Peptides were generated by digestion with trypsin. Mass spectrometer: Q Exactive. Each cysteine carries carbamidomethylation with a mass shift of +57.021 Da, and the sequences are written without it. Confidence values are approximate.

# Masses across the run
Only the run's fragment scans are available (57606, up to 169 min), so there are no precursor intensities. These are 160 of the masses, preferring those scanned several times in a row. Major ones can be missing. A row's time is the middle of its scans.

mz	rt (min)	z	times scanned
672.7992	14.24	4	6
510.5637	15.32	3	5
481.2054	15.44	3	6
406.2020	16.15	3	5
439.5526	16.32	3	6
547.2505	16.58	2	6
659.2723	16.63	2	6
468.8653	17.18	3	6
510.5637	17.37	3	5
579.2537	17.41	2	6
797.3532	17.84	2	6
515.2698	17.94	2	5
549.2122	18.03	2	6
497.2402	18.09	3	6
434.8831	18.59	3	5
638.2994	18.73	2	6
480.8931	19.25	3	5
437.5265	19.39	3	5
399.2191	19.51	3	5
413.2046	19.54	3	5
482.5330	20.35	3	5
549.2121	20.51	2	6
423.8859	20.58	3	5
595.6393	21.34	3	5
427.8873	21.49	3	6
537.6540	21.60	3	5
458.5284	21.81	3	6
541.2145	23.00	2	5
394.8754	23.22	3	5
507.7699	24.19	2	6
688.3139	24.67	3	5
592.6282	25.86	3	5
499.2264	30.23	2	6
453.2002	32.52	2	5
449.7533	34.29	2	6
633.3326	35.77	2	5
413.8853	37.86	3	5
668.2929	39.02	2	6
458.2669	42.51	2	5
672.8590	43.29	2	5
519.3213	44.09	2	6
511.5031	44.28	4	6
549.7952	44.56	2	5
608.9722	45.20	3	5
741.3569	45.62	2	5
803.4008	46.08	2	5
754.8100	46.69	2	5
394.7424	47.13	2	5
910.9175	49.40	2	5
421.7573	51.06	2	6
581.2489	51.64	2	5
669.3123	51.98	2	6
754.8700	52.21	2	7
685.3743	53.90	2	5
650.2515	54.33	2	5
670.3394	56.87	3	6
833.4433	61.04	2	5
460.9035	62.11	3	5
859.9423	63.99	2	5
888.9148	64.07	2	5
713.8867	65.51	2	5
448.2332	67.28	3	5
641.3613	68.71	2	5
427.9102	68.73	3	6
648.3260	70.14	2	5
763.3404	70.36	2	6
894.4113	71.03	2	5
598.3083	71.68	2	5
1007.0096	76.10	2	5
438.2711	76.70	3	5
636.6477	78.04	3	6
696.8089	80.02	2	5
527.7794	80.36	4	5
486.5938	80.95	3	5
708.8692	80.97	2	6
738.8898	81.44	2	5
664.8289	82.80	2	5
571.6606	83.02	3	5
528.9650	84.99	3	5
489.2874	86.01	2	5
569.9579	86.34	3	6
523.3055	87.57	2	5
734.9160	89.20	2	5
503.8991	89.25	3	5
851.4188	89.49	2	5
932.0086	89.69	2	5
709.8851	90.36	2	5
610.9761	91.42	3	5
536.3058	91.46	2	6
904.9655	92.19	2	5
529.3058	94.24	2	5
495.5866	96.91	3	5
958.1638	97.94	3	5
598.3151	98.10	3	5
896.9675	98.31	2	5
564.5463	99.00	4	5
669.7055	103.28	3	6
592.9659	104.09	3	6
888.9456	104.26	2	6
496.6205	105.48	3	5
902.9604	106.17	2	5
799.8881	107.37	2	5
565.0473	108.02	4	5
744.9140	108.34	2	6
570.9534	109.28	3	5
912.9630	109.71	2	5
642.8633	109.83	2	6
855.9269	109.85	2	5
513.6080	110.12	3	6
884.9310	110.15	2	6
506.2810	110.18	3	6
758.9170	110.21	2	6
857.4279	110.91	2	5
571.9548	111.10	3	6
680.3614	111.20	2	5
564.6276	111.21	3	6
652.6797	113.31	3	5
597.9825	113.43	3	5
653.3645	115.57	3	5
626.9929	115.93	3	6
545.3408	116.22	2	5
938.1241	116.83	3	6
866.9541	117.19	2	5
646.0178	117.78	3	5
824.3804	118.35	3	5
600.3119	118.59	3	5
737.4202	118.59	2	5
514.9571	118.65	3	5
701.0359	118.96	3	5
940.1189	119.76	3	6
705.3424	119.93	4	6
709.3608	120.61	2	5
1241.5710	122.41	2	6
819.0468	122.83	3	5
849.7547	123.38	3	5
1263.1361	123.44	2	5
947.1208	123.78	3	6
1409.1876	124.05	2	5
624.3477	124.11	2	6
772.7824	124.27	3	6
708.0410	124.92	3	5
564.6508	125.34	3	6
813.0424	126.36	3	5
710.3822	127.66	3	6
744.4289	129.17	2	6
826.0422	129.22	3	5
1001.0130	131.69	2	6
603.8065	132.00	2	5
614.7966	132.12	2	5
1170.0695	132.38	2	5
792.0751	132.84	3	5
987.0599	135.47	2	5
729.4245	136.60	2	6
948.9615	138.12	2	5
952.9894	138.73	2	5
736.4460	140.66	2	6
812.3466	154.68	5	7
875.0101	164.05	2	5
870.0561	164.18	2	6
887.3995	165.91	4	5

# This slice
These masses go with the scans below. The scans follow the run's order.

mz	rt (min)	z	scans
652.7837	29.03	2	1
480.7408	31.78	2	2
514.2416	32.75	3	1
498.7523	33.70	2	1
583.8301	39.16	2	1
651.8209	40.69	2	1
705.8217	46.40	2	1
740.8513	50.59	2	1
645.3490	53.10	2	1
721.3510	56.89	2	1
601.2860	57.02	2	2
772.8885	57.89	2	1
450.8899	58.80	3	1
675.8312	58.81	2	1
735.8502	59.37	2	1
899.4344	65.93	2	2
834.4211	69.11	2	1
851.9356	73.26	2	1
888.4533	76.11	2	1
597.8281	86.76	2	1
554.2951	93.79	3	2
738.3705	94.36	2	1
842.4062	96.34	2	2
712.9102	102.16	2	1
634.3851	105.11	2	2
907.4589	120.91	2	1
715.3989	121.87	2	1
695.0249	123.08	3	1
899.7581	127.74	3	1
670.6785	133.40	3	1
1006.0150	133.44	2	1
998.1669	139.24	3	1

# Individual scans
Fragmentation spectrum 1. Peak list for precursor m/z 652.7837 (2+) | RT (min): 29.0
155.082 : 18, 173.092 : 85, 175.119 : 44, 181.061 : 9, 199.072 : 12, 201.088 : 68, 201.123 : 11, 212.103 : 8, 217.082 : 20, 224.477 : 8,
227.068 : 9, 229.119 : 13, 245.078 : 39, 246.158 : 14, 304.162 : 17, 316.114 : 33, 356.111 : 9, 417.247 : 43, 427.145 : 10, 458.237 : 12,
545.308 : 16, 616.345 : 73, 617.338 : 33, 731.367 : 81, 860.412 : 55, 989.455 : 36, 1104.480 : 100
Best candidate: AEDEEDAQIER, secure, 99%
Peaks accounted for: 173.092 = a2 | 175.119 = y1 | 201.088 = b2 | 217.082 = int ED-CO | 227.068 = int ED-H2O | 245.078 = int ED | 304.162 = y2 | 316.114 = b3 | 417.247 = y3 | 427.145 = b4-H2O | 545.308 = y4 | 616.345 = y5 | 731.367 = y6 | 860.412 = y7 | 989.455 = y8 | 1104.480 = y9

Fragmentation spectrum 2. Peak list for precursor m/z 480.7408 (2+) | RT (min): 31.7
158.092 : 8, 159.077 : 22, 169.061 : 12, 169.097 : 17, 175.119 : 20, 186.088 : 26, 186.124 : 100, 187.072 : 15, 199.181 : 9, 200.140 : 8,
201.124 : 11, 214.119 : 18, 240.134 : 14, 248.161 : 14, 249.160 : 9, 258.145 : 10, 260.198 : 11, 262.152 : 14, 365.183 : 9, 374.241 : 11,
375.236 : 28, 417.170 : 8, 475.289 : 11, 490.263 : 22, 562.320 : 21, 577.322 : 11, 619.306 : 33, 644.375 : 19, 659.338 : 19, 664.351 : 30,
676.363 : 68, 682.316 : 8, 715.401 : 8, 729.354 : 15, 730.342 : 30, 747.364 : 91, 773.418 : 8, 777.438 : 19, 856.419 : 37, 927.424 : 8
Best candidate: DAEGTLTPR picked at isotope +1, uncertain, 45% or anything else, uncertain, 55%
Peaks accounted for: 158.092 = y1-NH3 | 159.077 = a2 | 169.061 = b2-H2O | 175.119 = y1 | 187.072 = b2 | 644.375 = y6 | 773.418 = y7

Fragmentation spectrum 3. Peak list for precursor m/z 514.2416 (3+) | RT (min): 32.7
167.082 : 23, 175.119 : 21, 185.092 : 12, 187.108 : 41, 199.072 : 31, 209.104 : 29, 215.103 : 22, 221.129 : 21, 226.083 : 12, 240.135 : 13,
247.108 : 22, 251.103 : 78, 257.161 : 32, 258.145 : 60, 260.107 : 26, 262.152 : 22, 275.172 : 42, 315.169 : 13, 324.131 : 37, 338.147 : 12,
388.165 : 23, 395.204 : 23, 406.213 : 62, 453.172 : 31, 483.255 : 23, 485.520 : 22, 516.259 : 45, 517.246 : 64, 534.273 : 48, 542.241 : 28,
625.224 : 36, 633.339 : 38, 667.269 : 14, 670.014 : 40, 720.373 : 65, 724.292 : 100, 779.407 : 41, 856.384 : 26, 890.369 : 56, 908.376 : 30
Best candidate: VDAHDEGPSVQMQK, probable, 85% or anything else, outside chance, 15%
Peaks accounted for: 167.082 = int PS-H2O | 185.092 = int PS | 187.108 = a2 | 209.104 = int AH | 215.103 = b2 | 257.161 = y2-H2O | 258.145 = a3 | 260.107 = int QM | 275.172 = y2 | 315.169 = int SVQ | 324.131 = int DAH | 388.165 = int QMQ | 406.213 = y3 | 453.172 = int AHDE | 516.259 = y4-H2O | 517.246 = y4-NH3 | 534.273 = y4 | 633.339 = y5 | 667.269 = b6 | 720.373 = y6 | 724.292 = b7 | 890.369 = b9-H2O | 908.376 = b9

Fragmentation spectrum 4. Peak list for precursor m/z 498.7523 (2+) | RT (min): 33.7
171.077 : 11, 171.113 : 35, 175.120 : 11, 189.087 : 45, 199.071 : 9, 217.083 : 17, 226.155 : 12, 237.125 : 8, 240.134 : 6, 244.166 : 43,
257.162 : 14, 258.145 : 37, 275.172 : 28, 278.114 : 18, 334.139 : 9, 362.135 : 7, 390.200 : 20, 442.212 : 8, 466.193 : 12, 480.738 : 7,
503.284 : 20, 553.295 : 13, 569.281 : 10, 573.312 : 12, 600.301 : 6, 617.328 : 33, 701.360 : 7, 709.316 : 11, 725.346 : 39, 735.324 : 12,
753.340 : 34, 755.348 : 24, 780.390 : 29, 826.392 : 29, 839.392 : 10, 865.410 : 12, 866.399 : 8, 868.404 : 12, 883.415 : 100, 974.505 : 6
Best candidate: LGASDVSTPK plus a sodium ion in place of a proton (+21.982 Da), site not determined, probable, 90%
Peaks accounted for: 171.077 = int ST-H2O | 171.113 = b2 | 189.087 = int ST | 226.155 = y2-H2O | 244.166 = y2 | 442.212 = y9²⁺ | 466.193 = b5 | 725.346 = a8 | 735.324 = b8-H2O | 753.340 = b8 | 826.392 = y8 | 865.410 = y9-H2O | 883.415 = y9

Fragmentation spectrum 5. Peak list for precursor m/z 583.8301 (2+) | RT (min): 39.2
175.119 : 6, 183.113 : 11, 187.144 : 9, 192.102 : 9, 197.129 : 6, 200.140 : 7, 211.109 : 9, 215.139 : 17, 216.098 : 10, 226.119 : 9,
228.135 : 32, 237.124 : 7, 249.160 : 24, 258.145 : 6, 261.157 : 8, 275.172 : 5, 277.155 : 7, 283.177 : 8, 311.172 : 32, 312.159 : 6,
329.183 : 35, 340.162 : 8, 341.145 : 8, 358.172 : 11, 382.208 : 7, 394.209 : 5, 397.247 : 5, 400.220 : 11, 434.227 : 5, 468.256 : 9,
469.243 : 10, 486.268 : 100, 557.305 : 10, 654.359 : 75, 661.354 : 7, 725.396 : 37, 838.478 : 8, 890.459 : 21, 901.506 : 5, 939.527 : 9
Best candidate: LNTLAPAPGANK, secure, 99%
Peaks accounted for: 187.144 = int TL-CO | 197.129 = int TL-H2O | 200.140 = a2 | 211.109 = b2-NH3 | 215.139 = int TL | 216.098 = int NT | 226.119 = int APG | 228.135 = b2 | 261.157 = y2 | 311.172 = b3-H2O | 312.159 = b3-NH3 | 329.183 = b3 | 340.162 = int PGAN | 394.209 = int PAPGA | 400.220 = int NTLA | 469.243 = y5-NH3 | 486.268 = y5 | 557.305 = y6 | 654.359 = y7 | 725.396 = y8 | 838.478 = y9 | 939.527 = y10

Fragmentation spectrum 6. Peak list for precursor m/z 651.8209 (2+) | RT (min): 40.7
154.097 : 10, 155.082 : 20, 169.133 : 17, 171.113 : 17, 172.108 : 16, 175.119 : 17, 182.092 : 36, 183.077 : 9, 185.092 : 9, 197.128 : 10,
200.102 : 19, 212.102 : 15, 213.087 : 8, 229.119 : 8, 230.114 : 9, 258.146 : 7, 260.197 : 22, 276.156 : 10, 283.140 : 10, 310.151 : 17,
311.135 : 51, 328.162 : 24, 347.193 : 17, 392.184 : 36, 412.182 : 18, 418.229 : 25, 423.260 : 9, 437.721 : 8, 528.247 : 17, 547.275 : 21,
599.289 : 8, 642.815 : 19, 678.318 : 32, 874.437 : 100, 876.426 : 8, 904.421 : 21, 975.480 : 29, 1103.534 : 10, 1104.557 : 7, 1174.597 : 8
Best candidate: QAQTPVMEAAEK, secure, 99%
Peaks accounted for: 169.133 = int PV-CO | 172.108 = a2 | 182.092 = b2-H2O | 183.077 = b2-NH3 | 197.128 = int PV | 200.102 = b2 | 212.102 = int QT-H2O | 230.114 = int QT | 258.146 = y2-H2O | 276.156 = y2 | 310.151 = b3-H2O | 311.135 = b3-NH3 | 328.162 = b3 | 347.193 = y3 | 412.182 = b4-NH3 | 418.229 = y4 | 437.721 = y8²⁺ | 528.247 = int PVMEA | 547.275 = y5 | 599.289 = int PVMEAA | 642.815 = p-H2O²⁺ | 678.318 = y6 | 874.437 = y8 | 975.480 = y9 | 1103.534 = y10 | 1174.597 = y11

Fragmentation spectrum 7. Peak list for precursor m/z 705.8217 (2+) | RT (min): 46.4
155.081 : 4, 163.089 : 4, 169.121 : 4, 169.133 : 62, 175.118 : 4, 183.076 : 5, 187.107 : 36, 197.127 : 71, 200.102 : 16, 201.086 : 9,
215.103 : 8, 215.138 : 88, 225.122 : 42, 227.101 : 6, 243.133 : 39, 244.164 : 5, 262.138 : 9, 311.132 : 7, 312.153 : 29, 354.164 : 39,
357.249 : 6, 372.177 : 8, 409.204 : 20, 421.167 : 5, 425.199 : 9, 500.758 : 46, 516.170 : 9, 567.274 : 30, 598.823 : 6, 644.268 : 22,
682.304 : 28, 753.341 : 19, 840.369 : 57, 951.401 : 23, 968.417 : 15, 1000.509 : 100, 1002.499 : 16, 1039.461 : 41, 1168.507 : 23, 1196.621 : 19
Best candidate: ELEAQSADGTFDK, secure, 99%
Peaks accounted for: 183.076 = int EA-H2O | 200.102 = int AQ | 201.086 = int EA | 215.138 = a2 | 225.122 = b2-H2O | 243.133 = b2 | 262.138 = y2 | 354.164 = b3-H2O | 372.177 = b3 | 409.204 = y3 | 421.167 = int DGTF | 425.199 = b4-H2O | 567.274 = y5 | 682.304 = y6 | 753.341 = y7 | 840.369 = y8 | 951.401 = y9-NH3 | 968.417 = y9 | 1039.461 = y10 | 1168.507 = y11

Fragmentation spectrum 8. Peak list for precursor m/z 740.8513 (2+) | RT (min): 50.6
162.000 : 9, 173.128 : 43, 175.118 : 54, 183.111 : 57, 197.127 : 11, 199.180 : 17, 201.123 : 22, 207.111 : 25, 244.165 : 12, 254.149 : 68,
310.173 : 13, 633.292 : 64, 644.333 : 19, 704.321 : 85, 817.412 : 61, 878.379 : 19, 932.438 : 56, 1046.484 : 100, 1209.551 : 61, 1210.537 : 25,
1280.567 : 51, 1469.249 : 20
Best candidate: ISAYNDLANQSER, secure, 99%
Peaks accounted for: 173.128 = a2 | 175.118 = y1 | 183.111 = b2-H2O | 201.123 = b2 | 244.165 = a3 | 254.149 = b3-H2O | 633.292 = y5 | 704.321 = y6 | 817.412 = y7 | 932.438 = y8 | 1046.484 = y9 | 1209.551 = y10

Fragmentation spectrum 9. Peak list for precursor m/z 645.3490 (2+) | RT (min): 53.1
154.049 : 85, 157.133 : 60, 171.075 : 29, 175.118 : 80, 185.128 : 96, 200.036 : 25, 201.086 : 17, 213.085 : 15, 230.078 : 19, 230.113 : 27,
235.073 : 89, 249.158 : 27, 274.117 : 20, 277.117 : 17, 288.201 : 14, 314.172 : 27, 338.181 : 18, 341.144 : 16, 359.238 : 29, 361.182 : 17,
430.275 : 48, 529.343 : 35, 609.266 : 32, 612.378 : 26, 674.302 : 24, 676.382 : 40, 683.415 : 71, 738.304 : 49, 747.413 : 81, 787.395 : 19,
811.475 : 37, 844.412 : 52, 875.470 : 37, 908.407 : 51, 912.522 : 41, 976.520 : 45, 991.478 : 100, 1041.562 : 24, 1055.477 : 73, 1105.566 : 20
Best candidate: LAETQAM(ox)VAALR, secure, 99%
Peaks accounted for: 157.133 = a2 | 175.118 = y1 | 185.128 = b2 | 288.201 = y2 | 314.172 = b3 | 359.238 = y3 | 430.275 = y4 | 529.343 = y5 | 612.378 = y6-CH4SO | 676.382 = y6 | 683.415 = y7-CH4SO | 747.413 = y7 | 811.475 = y8-CH4SO | 875.470 = y8 | 912.522 = y9-CH4SO | 976.520 = y9 | 1041.562 = y10-CH4SO | 1105.566 = y10

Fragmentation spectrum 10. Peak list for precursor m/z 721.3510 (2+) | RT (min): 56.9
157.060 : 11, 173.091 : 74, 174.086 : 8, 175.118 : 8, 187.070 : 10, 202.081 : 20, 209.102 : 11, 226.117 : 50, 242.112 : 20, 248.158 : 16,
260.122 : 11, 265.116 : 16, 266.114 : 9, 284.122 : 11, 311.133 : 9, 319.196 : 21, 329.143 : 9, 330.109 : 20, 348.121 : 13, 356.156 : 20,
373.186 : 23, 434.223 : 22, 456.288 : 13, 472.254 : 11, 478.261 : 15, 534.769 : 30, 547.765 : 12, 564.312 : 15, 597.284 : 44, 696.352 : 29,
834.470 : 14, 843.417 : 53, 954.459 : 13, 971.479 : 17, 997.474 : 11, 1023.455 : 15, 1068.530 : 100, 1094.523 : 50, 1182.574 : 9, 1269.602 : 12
Best candidate: TASNPQFVYDATK, secure, 99%
Peaks accounted for: 173.091 = b2 | 174.086 = int SN-CO | 187.070 = int DA | 202.081 = int SN | 226.117 = int PQ | 242.112 = b3-H2O | 248.158 = y2 | 260.122 = b3 | 319.196 = y3 | 356.156 = b4-H2O | 373.186 = int PQF | 434.223 = y4 | 472.254 = int PQFV | 534.769 = y9²⁺ | 597.284 = y5 | 696.352 = y6 | 843.417 = y7 | 954.459 = y8-NH3 | 971.479 = y8 | 1068.530 = y9 | 1182.574 = y10 | 1269.602 = y11

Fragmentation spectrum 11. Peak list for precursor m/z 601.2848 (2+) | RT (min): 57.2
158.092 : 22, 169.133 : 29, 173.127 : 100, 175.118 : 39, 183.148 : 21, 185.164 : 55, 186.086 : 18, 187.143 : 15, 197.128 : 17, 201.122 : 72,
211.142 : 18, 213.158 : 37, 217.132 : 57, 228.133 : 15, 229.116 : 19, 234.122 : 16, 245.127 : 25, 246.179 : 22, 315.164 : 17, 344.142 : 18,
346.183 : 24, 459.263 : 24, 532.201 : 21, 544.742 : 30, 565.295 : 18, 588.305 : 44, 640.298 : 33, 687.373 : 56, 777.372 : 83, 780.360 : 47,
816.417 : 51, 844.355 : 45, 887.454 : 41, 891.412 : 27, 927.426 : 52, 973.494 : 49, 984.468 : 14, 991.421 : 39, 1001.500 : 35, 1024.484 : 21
Best candidate: IPFGM(ox)GTYGSR, secure, 99%
Peaks accounted for: 158.092 = y1-NH3 | 175.118 = y1 | 183.148 = a2 | 211.142 = b2 | 544.742 = y10²⁺ | 640.298 = y6 | 780.360 = y8-CH4SO | 844.355 = y8 | 927.426 = y9-CH4SO | 991.421 = y9

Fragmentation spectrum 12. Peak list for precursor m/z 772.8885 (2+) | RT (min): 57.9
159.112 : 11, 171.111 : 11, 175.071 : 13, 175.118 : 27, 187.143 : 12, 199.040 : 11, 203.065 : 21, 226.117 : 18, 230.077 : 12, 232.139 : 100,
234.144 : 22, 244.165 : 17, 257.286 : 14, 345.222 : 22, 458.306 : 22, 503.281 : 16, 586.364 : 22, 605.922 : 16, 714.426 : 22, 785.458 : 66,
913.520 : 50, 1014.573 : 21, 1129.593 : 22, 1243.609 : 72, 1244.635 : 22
Best candidate: SDVNDTQAQQLIGR, secure, 99%
Peaks accounted for: 171.111 = int IG | 175.071 = a2 | 175.118 = y1 | 203.065 = b2 | 230.077 = int ND | 232.139 = y2 | 345.222 = y3 | 458.306 = y4 | 586.364 = y5 | 714.426 = y6 | 785.458 = y7 | 913.520 = y8 | 1014.573 = y9 | 1129.593 = y10

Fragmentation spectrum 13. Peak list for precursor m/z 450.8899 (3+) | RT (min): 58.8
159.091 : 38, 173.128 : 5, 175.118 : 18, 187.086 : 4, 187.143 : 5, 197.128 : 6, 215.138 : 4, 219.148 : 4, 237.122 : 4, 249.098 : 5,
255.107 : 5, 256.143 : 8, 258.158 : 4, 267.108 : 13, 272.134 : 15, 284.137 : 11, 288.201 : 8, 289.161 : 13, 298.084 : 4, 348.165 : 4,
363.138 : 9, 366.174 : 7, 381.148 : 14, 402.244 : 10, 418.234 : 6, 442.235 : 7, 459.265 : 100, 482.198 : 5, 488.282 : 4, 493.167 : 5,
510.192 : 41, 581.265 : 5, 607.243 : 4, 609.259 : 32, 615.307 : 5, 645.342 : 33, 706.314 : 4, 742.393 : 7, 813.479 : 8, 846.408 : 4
Best candidate: NEHEVPWGINR, secure, 99%
Peaks accounted for: 159.091 = imm(W) | 175.118 = y1 | 197.128 = int VP | 249.098 = int EH-H2O | 256.143 = int PW-CO | 267.108 = int EH | 272.134 = y2-NH3 | 284.137 = int PW | 289.161 = y2 | 348.165 = int HEV-H2O | 363.138 = b3-H2O | 366.174 = int HEV | 381.148 = b3 | 402.244 = y3 | 442.235 = y4-NH3 | 459.265 = y4 | 482.198 = a4 | 493.167 = b4-NH3 | 510.192 = b4 | 581.265 = a5 | 609.259 = b5 | 645.342 = y5 | 706.314 = b6 | 742.393 = y6

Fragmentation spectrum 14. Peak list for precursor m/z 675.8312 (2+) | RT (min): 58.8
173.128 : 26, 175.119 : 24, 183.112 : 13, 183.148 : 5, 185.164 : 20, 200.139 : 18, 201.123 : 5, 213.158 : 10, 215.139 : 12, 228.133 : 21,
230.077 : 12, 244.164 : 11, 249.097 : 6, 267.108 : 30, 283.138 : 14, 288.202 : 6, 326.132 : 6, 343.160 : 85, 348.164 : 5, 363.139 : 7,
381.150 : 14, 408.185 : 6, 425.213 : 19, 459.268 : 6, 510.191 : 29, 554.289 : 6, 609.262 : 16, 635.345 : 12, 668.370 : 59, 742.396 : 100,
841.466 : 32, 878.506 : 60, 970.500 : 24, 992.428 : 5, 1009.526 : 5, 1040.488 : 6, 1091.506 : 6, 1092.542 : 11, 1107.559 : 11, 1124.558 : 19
Same neutral mass as scan 13, at another charge and at about the same time. Shared peaks include scan 13's b3, b4, b5, y1, y4 and y6.
Best candidate: NEHEVPWGINR, secure, 99%
Peaks accounted for: 175.119 = y1 | 363.139 = b3-H2O | 381.150 = b3 | 459.268 = y4 | 510.191 = b4 | 554.289 = y9²⁺ | 609.262 = b5 | 742.396 = y6 | 841.466 = y7 | 970.500 = y8 | 1107.559 = y9

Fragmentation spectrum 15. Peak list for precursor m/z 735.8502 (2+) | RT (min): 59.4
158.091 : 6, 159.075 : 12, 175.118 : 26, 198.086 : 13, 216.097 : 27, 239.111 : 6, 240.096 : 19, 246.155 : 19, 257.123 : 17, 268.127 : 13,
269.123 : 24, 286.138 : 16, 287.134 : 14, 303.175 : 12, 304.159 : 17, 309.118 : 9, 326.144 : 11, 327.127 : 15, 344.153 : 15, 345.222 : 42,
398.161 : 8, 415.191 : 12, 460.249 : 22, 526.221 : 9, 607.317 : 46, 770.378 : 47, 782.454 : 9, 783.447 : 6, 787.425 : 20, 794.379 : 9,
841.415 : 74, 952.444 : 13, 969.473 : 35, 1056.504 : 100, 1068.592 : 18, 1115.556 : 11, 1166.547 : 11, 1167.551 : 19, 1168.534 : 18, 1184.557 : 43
Best candidate: ASQQSQAYFDVAR, secure, 99%
Peaks accounted for: 158.091 = y1-NH3 | 159.075 = b2 | 175.118 = y1 | 198.086 = int SQ-H2O | 216.097 = int SQ | 246.155 = y2 | 257.123 = int QQ | 269.123 = b3-H2O | 286.138 = int DVA | 287.134 = b3 | 326.144 = int SQQ-H2O | 344.153 = int SQQ | 345.222 = y3 | 398.161 = b4-NH3 | 415.191 = b4 | 460.249 = y4 | 607.317 = y5 | 770.378 = y6 | 841.415 = y7 | 952.444 = y8-NH3 | 969.473 = y8 | 1056.504 = y9 | 1166.547 = y10-H2O | 1184.557 = y10

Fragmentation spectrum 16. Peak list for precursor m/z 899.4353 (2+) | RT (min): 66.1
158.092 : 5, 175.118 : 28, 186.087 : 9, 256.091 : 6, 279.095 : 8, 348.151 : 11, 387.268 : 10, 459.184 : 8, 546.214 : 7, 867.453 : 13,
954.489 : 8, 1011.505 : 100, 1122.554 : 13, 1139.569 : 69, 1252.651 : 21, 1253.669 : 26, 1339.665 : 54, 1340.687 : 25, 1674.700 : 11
Best candidate: ASDGQSLQGSTTYDLVR, secure, 99%
Peaks accounted for: 158.092 = y1-NH3 | 175.118 = y1 | 186.087 = int GQ | 256.091 = b3-H2O | 279.095 = int YD | 387.268 = y3 | 459.184 = b5 | 546.214 = b6 | 867.453 = y7 | 954.489 = y8 | 1011.505 = y9 | 1122.554 = y10-NH3 | 1139.569 = y10 | 1252.651 = y11 | 1339.665 = y12

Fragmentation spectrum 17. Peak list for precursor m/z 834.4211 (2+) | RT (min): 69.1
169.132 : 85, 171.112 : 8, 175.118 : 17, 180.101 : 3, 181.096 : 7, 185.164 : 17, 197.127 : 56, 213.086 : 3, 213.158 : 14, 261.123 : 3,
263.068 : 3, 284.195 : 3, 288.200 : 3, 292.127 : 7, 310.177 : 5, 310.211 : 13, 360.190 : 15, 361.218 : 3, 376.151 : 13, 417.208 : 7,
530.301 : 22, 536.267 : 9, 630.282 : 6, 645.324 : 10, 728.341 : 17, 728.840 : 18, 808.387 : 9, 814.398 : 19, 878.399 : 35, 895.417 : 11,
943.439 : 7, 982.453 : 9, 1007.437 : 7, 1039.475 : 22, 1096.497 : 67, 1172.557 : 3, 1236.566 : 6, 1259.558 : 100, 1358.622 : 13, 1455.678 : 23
Best candidate: VLPVYGGSSYDNQIR, secure, 99%
Peaks accounted for: 169.132 = int PV-CO | 175.118 = y1 | 185.164 = a2 | 197.127 = int PV | 213.158 = b2 | 288.200 = y2 | 310.211 = b3 | 360.190 = int PVY | 417.208 = int PVYG | 530.301 = y4 | 630.282 = y11²⁺ | 645.324 = y5 | 728.341 = y13²⁺ | 728.840 = y13²⁺ 13C | 808.387 = y6 | 878.399 = y7-NH3 | 895.417 = y7 | 982.453 = y8 | 1039.475 = y9 | 1096.497 = y10 | 1259.558 = y11 | 1358.622 = y12 | 1455.678 = y13

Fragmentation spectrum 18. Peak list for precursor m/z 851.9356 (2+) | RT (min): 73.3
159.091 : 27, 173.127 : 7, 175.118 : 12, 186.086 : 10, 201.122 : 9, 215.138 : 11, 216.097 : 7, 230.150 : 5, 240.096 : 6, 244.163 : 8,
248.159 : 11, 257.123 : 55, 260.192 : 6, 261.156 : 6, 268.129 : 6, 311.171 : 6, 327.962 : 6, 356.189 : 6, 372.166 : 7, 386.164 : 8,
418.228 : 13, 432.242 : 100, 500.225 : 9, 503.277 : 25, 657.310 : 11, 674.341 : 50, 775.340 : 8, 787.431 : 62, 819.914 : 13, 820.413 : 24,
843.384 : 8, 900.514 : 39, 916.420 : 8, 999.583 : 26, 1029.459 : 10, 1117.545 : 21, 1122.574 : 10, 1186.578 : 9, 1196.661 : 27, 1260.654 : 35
Best candidate: AGQWGGM(ox)VILGNAPSTK, secure, 99%
Peaks accounted for: 159.091 = imm(W) | 186.086 = int GQ | 230.150 = y2-H2O | 240.096 = b3-NH3 | 248.159 = y2 | 257.123 = b3 | 356.189 = int LGNA | 372.166 = int GQW | 432.242 = y4 | 500.225 = b5 | 503.277 = y5 | 657.310 = y7-NH3 | 674.341 = y7 | 787.431 = y8 | 900.514 = y9 | 916.420 = b9 | 999.583 = y10 | 1196.661 = y13-CH4SO | 1260.654 = y13

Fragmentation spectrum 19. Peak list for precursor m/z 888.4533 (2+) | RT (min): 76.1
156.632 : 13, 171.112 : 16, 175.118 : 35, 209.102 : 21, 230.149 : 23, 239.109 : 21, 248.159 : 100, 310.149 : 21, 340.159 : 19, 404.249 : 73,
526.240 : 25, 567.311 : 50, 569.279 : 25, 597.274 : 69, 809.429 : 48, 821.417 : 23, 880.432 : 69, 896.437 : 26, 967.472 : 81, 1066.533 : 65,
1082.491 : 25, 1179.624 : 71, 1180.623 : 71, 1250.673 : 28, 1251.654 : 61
Best candidate: WTTHALVAAEEYGVTK, secure, 99%
Peaks accounted for: 171.112 = int VA | 209.102 = int HA | 230.149 = y2-H2O | 248.159 = y2 | 310.149 = int THA | 340.159 = int TTH | 404.249 = y4 | 526.240 = b4 | 567.311 = y5 | 569.279 = a5 | 597.274 = b5 | 809.429 = b7 | 896.437 = y8 | 967.472 = y9 | 1066.533 = y10 | 1179.624 = y11 | 1180.623 = y11 13C | 1250.673 = y12

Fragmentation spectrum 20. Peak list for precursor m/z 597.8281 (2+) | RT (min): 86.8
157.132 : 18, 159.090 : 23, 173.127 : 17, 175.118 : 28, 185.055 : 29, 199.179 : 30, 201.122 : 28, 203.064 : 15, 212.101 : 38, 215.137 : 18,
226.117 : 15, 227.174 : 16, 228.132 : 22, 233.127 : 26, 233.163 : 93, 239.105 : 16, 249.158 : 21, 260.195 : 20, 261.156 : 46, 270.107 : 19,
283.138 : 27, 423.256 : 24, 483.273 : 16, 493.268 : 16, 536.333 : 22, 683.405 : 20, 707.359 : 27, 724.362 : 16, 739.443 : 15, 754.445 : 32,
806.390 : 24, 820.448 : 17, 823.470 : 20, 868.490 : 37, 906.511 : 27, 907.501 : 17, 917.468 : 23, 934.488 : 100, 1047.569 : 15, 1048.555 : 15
Best candidate: FINLDVPINK with a sodium ion in place of a proton (+21.982 Da); the site is not settled, probable, 90%
Peaks accounted for: 233.163 = a2 | 261.156 = b2 | 707.359 = y6 | 724.362 = b6 | 820.448 = y7 | 917.468 = b8-NH3 | 934.488 = b8 | 1047.569 = y9 | 1048.555 = b9

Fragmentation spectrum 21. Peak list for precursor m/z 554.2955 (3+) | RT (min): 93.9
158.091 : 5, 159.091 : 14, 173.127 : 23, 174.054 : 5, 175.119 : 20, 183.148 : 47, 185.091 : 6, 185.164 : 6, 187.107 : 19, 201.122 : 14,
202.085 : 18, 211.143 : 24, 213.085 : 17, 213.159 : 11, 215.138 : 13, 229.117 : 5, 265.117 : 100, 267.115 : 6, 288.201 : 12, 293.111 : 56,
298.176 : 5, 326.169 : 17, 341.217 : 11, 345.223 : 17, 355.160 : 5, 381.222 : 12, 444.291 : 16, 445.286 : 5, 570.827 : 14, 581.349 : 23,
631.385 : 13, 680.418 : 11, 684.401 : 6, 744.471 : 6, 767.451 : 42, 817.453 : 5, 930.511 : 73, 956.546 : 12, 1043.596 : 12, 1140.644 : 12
Best candidate: YELDPIYSVHVGLR, secure, 99%
Peaks accounted for: 158.091 = y1-NH3 | 175.119 = y1 | 183.148 = int PI-CO | 185.091 = int DP-CO | 187.107 = int SV | 201.122 = int LD-CO | 211.143 = int PI | 213.085 = int DP | 229.117 = int LD | 265.117 = a2 | 288.201 = y2 | 293.111 = b2 | 326.169 = int LDP | 345.223 = y3 | 444.291 = y4 | 570.827 = y10²⁺ | 581.349 = y5 | 680.418 = y6 | 767.451 = y7 | 930.511 = y8 | 1043.596 = y9 | 1140.644 = y10

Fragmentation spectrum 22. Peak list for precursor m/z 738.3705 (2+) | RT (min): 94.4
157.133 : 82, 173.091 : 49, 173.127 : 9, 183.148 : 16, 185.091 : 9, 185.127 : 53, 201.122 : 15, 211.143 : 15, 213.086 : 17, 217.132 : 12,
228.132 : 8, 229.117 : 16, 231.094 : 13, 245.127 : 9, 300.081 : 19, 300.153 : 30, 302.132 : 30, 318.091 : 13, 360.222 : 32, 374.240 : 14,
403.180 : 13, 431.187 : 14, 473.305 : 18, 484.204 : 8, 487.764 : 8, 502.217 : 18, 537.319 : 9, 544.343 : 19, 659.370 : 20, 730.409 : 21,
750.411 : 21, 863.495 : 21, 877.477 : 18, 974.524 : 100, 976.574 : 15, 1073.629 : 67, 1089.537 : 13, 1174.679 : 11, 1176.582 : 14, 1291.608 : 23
Best candidate: ALDSDPFADAIGGVK, secure, 99%
Peaks accounted for: 157.133 = a2 | 185.091 = int DP-CO | 185.127 = b2 | 201.122 = int LD-CO | 213.086 = int DP | 217.132 = int PF-CO | 228.132 = int IGG | 229.117 = int LD | 245.127 = int PF | 300.081 = int DSD-H2O | 300.153 = b3 | 318.091 = int DSD | 360.222 = y4 | 431.187 = int DPFA | 473.305 = y5 | 484.204 = b5-H2O | 487.764 = y10²⁺ | 502.217 = b5 | 544.343 = y6 | 659.370 = y7 | 730.409 = y8 | 877.477 = y9 | 974.524 = y10 | 1176.582 = y12 | 1291.608 = y13

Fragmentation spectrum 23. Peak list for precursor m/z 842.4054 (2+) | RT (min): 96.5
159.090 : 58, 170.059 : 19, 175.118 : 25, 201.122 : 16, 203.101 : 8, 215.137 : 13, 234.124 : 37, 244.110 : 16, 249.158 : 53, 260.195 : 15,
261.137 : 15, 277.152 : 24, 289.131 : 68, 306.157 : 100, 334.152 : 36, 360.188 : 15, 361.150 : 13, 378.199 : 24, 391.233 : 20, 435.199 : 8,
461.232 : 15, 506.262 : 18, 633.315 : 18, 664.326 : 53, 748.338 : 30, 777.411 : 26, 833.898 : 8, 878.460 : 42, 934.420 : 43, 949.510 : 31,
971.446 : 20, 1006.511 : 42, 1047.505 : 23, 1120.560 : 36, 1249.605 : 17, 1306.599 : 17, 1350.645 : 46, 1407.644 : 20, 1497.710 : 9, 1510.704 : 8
Best candidate: WFTENGATISADMIK, secure, 99%
Peaks accounted for: 159.090 = imm(W) | 201.122 = int IS | 215.137 = int TI | 260.195 = y2 | 306.157 = a2 | 334.152 = b2 | 391.233 = y3 | 435.199 = b3 | 506.262 = y4 | 664.326 = y6 | 777.411 = y7 | 833.898 = p-NH3²⁺ | 878.460 = y8 | 1006.511 = y10 | 1120.560 = y11 | 1249.605 = y12 | 1350.645 = y13 | 1497.710 = y14

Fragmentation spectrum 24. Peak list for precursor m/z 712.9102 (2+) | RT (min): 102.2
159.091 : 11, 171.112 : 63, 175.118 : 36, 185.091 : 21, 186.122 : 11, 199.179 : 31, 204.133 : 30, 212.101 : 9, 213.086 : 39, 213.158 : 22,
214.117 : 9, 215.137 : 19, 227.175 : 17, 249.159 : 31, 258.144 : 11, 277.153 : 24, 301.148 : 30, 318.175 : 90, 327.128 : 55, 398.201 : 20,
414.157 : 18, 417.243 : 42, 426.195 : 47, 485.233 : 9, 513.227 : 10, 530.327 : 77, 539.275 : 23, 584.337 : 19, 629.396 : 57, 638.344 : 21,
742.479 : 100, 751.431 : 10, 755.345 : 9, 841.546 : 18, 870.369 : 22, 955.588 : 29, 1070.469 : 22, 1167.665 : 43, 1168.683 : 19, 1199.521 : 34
Best candidate: GLSPDNVLVLVNGK, secure, 99%
Peaks accounted for: 171.112 = b2 | 185.091 = int SP | 186.122 = y2-H2O | 204.133 = y2 | 213.086 = int PD | 213.158 = int VL | 214.117 = int NV | 258.144 = b3 | 301.148 = y3-NH3 | 318.175 = y3 | 327.128 = int PDN | 414.157 = int SPDN | 417.243 = y4 | 426.195 = int PDNV | 530.327 = y5 | 539.275 = int PDNVL | 584.337 = y11²⁺ | 629.396 = y6 | 638.344 = int PDNVLV | 742.479 = y7 | 841.546 = y8 | 955.588 = y9 | 1167.665 = y11

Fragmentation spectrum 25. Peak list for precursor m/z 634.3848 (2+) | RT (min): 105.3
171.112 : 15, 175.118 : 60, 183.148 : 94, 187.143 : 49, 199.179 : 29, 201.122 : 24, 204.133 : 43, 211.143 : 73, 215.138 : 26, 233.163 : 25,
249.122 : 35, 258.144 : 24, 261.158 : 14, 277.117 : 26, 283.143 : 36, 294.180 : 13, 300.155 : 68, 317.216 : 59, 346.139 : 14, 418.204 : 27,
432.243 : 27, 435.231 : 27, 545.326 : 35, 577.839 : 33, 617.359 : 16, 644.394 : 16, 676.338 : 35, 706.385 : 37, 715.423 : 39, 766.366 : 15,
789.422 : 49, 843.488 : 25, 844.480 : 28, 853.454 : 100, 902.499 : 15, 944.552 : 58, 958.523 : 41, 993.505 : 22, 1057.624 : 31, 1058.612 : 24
Best candidate: LPLTQAVLDLGK, secure, 99%
Peaks accounted for: 183.148 = a2 | 204.133 = y2 | 211.143 = b2 | 317.216 = y3 | 432.243 = y4 | 545.326 = y5 | 577.839 = y11²⁺ | 644.394 = y6 | 843.488 = y8 | 1057.624 = y10

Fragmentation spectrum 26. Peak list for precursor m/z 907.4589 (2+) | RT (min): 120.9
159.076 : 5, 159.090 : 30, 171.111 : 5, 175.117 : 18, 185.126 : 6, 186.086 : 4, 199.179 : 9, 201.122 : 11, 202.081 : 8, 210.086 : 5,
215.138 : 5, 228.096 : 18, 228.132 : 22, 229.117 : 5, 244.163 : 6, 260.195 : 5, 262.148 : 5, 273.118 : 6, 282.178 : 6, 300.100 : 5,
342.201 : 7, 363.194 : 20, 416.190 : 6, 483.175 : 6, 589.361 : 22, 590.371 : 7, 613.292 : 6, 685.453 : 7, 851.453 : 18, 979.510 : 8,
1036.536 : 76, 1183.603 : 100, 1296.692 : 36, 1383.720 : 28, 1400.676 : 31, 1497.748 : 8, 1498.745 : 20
Best candidate: GTSANSLFGQFDLLTSR, secure, 99%
Peaks accounted for: 159.076 = b2 | 175.117 = y1 | 186.086 = int AN | 201.122 = int SL | 202.081 = int NS | 215.138 = int LT | 228.096 = b3-H2O | 229.117 = int DL | 262.148 = y2 | 273.118 = int SAN | 342.201 = int DLL | 363.194 = y3 | 589.361 = y5 | 613.292 = b7-H2O | 851.453 = y7 | 979.510 = y8 | 1036.536 = y9 | 1183.603 = y10 | 1296.692 = y11 | 1383.720 = y12 | 1497.748 = y13

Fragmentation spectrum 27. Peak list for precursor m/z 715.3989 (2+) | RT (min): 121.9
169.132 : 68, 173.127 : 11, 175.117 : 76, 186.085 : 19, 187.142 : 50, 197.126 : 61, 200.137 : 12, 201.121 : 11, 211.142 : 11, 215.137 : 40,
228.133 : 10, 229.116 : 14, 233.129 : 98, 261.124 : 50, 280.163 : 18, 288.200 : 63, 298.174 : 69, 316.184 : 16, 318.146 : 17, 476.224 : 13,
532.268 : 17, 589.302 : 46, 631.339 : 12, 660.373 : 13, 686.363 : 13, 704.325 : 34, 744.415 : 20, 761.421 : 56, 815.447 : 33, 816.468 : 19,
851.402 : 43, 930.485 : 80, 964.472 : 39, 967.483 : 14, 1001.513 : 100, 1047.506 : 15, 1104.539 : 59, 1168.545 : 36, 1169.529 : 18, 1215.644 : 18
Best candidate: LTTLADALVEDLR, secure, 99%
Peaks accounted for: 175.117 = y1 | 187.142 = a2 | 197.126 = b2-H2O | 201.121 = int VE-CO | 215.137 = b2 | 229.116 = int VE | 288.200 = y2 | 298.174 = b3-H2O | 316.184 = b3 | 532.268 = y4 | 631.339 = y5 | 686.363 = b7 | 744.415 = y6 | 815.447 = y7 | 930.485 = y8 | 1001.513 = y9 | 1215.644 = y11

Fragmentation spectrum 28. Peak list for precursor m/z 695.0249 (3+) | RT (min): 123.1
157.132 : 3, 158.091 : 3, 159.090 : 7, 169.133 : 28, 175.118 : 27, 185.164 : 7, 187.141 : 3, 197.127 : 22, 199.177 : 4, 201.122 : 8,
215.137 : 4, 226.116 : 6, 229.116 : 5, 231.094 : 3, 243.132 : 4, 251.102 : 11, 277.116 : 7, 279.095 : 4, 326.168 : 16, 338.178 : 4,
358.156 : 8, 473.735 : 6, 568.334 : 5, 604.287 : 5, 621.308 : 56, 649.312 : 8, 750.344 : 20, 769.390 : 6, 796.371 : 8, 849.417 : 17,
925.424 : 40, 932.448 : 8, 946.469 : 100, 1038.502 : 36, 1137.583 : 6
Best candidate: KLEDYFELVPVEPWYR, secure, 99%
Peaks accounted for: 158.091 = y1-NH3 | 159.090 = imm(W) | 169.133 = int VP-CO | 175.118 = y1 | 197.127 = int VP | 201.122 = int VE-CO | 215.137 = int LE-CO | 229.116 = int VE | 243.132 = int LE | 251.102 = int DY-CO | 277.116 = int FE | 279.095 = int DY | 326.168 = int PVE | 338.178 = y2 | 358.156 = int LED | 473.735 = y7²⁺ | 604.287 = y4-NH3 | 621.308 = y4 | 649.312 = b5 | 750.344 = y5 | 796.371 = b6 | 849.417 = y6 | 925.424 = b7 | 946.469 = y7 | 1038.502 = b8 | 1137.583 = b9

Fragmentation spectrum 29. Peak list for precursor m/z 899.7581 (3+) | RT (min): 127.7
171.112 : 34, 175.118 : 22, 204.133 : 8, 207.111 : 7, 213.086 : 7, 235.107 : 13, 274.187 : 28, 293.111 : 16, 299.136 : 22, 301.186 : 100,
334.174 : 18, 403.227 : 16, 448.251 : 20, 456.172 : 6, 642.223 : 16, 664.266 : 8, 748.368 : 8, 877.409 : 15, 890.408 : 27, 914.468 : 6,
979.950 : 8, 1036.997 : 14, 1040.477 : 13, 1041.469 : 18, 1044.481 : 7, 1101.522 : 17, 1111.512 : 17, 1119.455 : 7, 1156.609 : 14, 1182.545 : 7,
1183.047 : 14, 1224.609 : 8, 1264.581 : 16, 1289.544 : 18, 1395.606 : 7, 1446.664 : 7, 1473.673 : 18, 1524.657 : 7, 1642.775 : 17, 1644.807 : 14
Best candidate: VAYYELMNAPDLALAYEHYFPGK with a sodium ion in place of a proton (+21.982 Da) (unlocalised), probable, 90%
Peaks accounted for: 171.112 = b2 | 204.133 = y2 | 207.111 = int AY-CO | 235.107 = int AY | 293.111 = int YE | 301.186 = y3 | 334.174 = b3 | 448.251 = y4 | 456.172 = int YYE | 748.368 = y6 | 877.409 = y7 | 979.950 = y17²⁺ | 1040.477 = y8 | 1111.512 = y9 | 1182.545 = y20²⁺ | 1183.047 = y20²⁺ 13C | 1224.609 = y10 | 1289.544 = b11 | 1473.673 = b13 | 1642.775 = y14

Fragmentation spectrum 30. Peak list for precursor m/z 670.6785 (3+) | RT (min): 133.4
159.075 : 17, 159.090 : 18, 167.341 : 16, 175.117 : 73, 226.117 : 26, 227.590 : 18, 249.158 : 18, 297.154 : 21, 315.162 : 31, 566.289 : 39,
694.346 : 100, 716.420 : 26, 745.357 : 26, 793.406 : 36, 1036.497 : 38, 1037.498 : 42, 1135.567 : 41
Best candidate: GVSAVANYIVNEVQEVYR, probable, 90%
Peaks accounted for: 159.075 = int SA | 175.117 = y1 | 226.117 = b3-H2O | 297.154 = b4-H2O | 315.162 = b4 | 566.289 = y4 | 694.346 = y5 | 793.406 = y6 | 1036.497 = y8 | 1037.498 = y8 13C | 1135.567 = y9

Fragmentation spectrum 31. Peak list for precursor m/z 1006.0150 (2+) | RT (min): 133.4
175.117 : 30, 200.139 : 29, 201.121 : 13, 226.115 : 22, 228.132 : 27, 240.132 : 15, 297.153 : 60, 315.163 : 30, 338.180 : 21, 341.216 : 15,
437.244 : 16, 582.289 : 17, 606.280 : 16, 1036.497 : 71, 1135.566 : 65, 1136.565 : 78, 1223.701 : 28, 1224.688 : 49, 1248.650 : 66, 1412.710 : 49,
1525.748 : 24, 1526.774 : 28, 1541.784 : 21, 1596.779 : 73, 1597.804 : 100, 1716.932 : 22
Best candidate: GVSAVANYIVNEVQEVYR picked at isotope +1, secure, 99%
Peaks accounted for: 175.117 = y1 | 200.139 = int VQ-CO | 226.115 = b3-H2O | 228.132 = int VQ | 297.153 = b4-H2O | 315.163 = b4 | 338.180 = y2 | 437.244 = y3 | 582.289 = b7-NH3 | 1036.497 = y8 | 1135.566 = y9 | 1136.565 = y9 13C | 1248.650 = y10 | 1525.748 = y12 | 1596.779 = y13

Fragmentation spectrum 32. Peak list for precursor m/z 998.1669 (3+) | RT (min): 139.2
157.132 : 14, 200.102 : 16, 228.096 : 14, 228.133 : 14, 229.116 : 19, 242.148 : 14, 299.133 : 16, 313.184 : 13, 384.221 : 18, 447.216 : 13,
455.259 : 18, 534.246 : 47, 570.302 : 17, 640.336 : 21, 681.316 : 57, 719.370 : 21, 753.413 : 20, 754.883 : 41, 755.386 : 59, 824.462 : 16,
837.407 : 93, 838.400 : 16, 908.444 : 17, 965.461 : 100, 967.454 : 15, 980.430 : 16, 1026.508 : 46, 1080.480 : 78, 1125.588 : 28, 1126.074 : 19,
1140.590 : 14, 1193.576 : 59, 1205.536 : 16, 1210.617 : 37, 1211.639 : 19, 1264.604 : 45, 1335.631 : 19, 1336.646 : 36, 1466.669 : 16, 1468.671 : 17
Best candidate: ALGAAAGQIASDLASGTAMAAIDGAGVFSNGEK, probable, 90%
Peaks accounted for: 157.132 = a2 | 200.102 = int GAA | 228.133 = int AGV | 229.116 = int DL | 242.148 = b3 | 313.184 = b4 | 384.221 = b5 | 447.216 = y4 | 455.259 = b6 | 534.246 = y5 | 640.336 = b8 | 681.316 = y6 | 753.413 = b9 | 824.462 = b10 | 837.407 = y8 | 908.444 = y9 | 965.461 = y10 | 1026.508 = b12 | 1080.480 = y11 | 1193.576 = y12 | 1210.617 = b14 | 1264.604 = y13 | 1335.631 = y14 | 1466.669 = y15

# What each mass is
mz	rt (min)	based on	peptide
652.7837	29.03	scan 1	AEDEEDAQIER
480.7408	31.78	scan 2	DAEGTLTPR picked at isotope +1 (only a guess)
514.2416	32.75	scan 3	VDAHDEGPSVQMQK
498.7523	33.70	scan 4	LGASDVSTPK, carrying a sodium ion in place of a proton (+21.982 Da) at an undetermined site
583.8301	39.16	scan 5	LNTLAPAPGANK
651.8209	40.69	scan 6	QAQTPVMEAAEK
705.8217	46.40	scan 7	ELEAQSADGTFDK
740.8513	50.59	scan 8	ISAYNDLANQSER
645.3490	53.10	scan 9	LAETQAM(ox)VAALR
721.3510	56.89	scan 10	TASNPQFVYDATK
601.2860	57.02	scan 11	IPFGM(ox)GTYGSR
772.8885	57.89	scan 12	SDVNDTQAQQLIGR
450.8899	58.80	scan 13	NEHEVPWGINR
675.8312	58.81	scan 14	NEHEVPWGINR
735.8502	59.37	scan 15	ASQQSQAYFDVAR
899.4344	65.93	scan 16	ASDGQSLQGSTTYDLVR
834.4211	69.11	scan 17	VLPVYGGSSYDNQIR
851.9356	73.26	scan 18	AGQWGGM(ox)VILGNAPSTK
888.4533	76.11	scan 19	WTTHALVAAEEYGVTK
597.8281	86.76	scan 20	FINLDVPINK and a sodium ion in place of a proton (+21.982 Da), position not fixed by the fragments
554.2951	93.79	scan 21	YELDPIYSVHVGLR
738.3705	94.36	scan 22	ALDSDPFADAIGGVK
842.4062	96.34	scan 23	WFTENGATISADMIK
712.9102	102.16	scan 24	GLSPDNVLVLVNGK
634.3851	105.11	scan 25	LPLTQAVLDLGK
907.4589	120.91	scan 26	GTSANSLFGQFDLLTSR
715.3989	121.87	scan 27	LTTLADALVEDLR
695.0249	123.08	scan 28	KLEDYFELVPVEPWYR
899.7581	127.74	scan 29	VAYYELMNAPDLALAYEHYFPGK with a sodium ion in place of a proton (+21.982 Da); the site is not settled
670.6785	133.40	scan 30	GVSAVANYIVNEVQEVYR
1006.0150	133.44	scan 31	GVSAVANYIVNEVQEVYR picked at isotope +1
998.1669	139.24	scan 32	ALGAAAGQIASDLASGTAMAAIDGAGVFSNGEK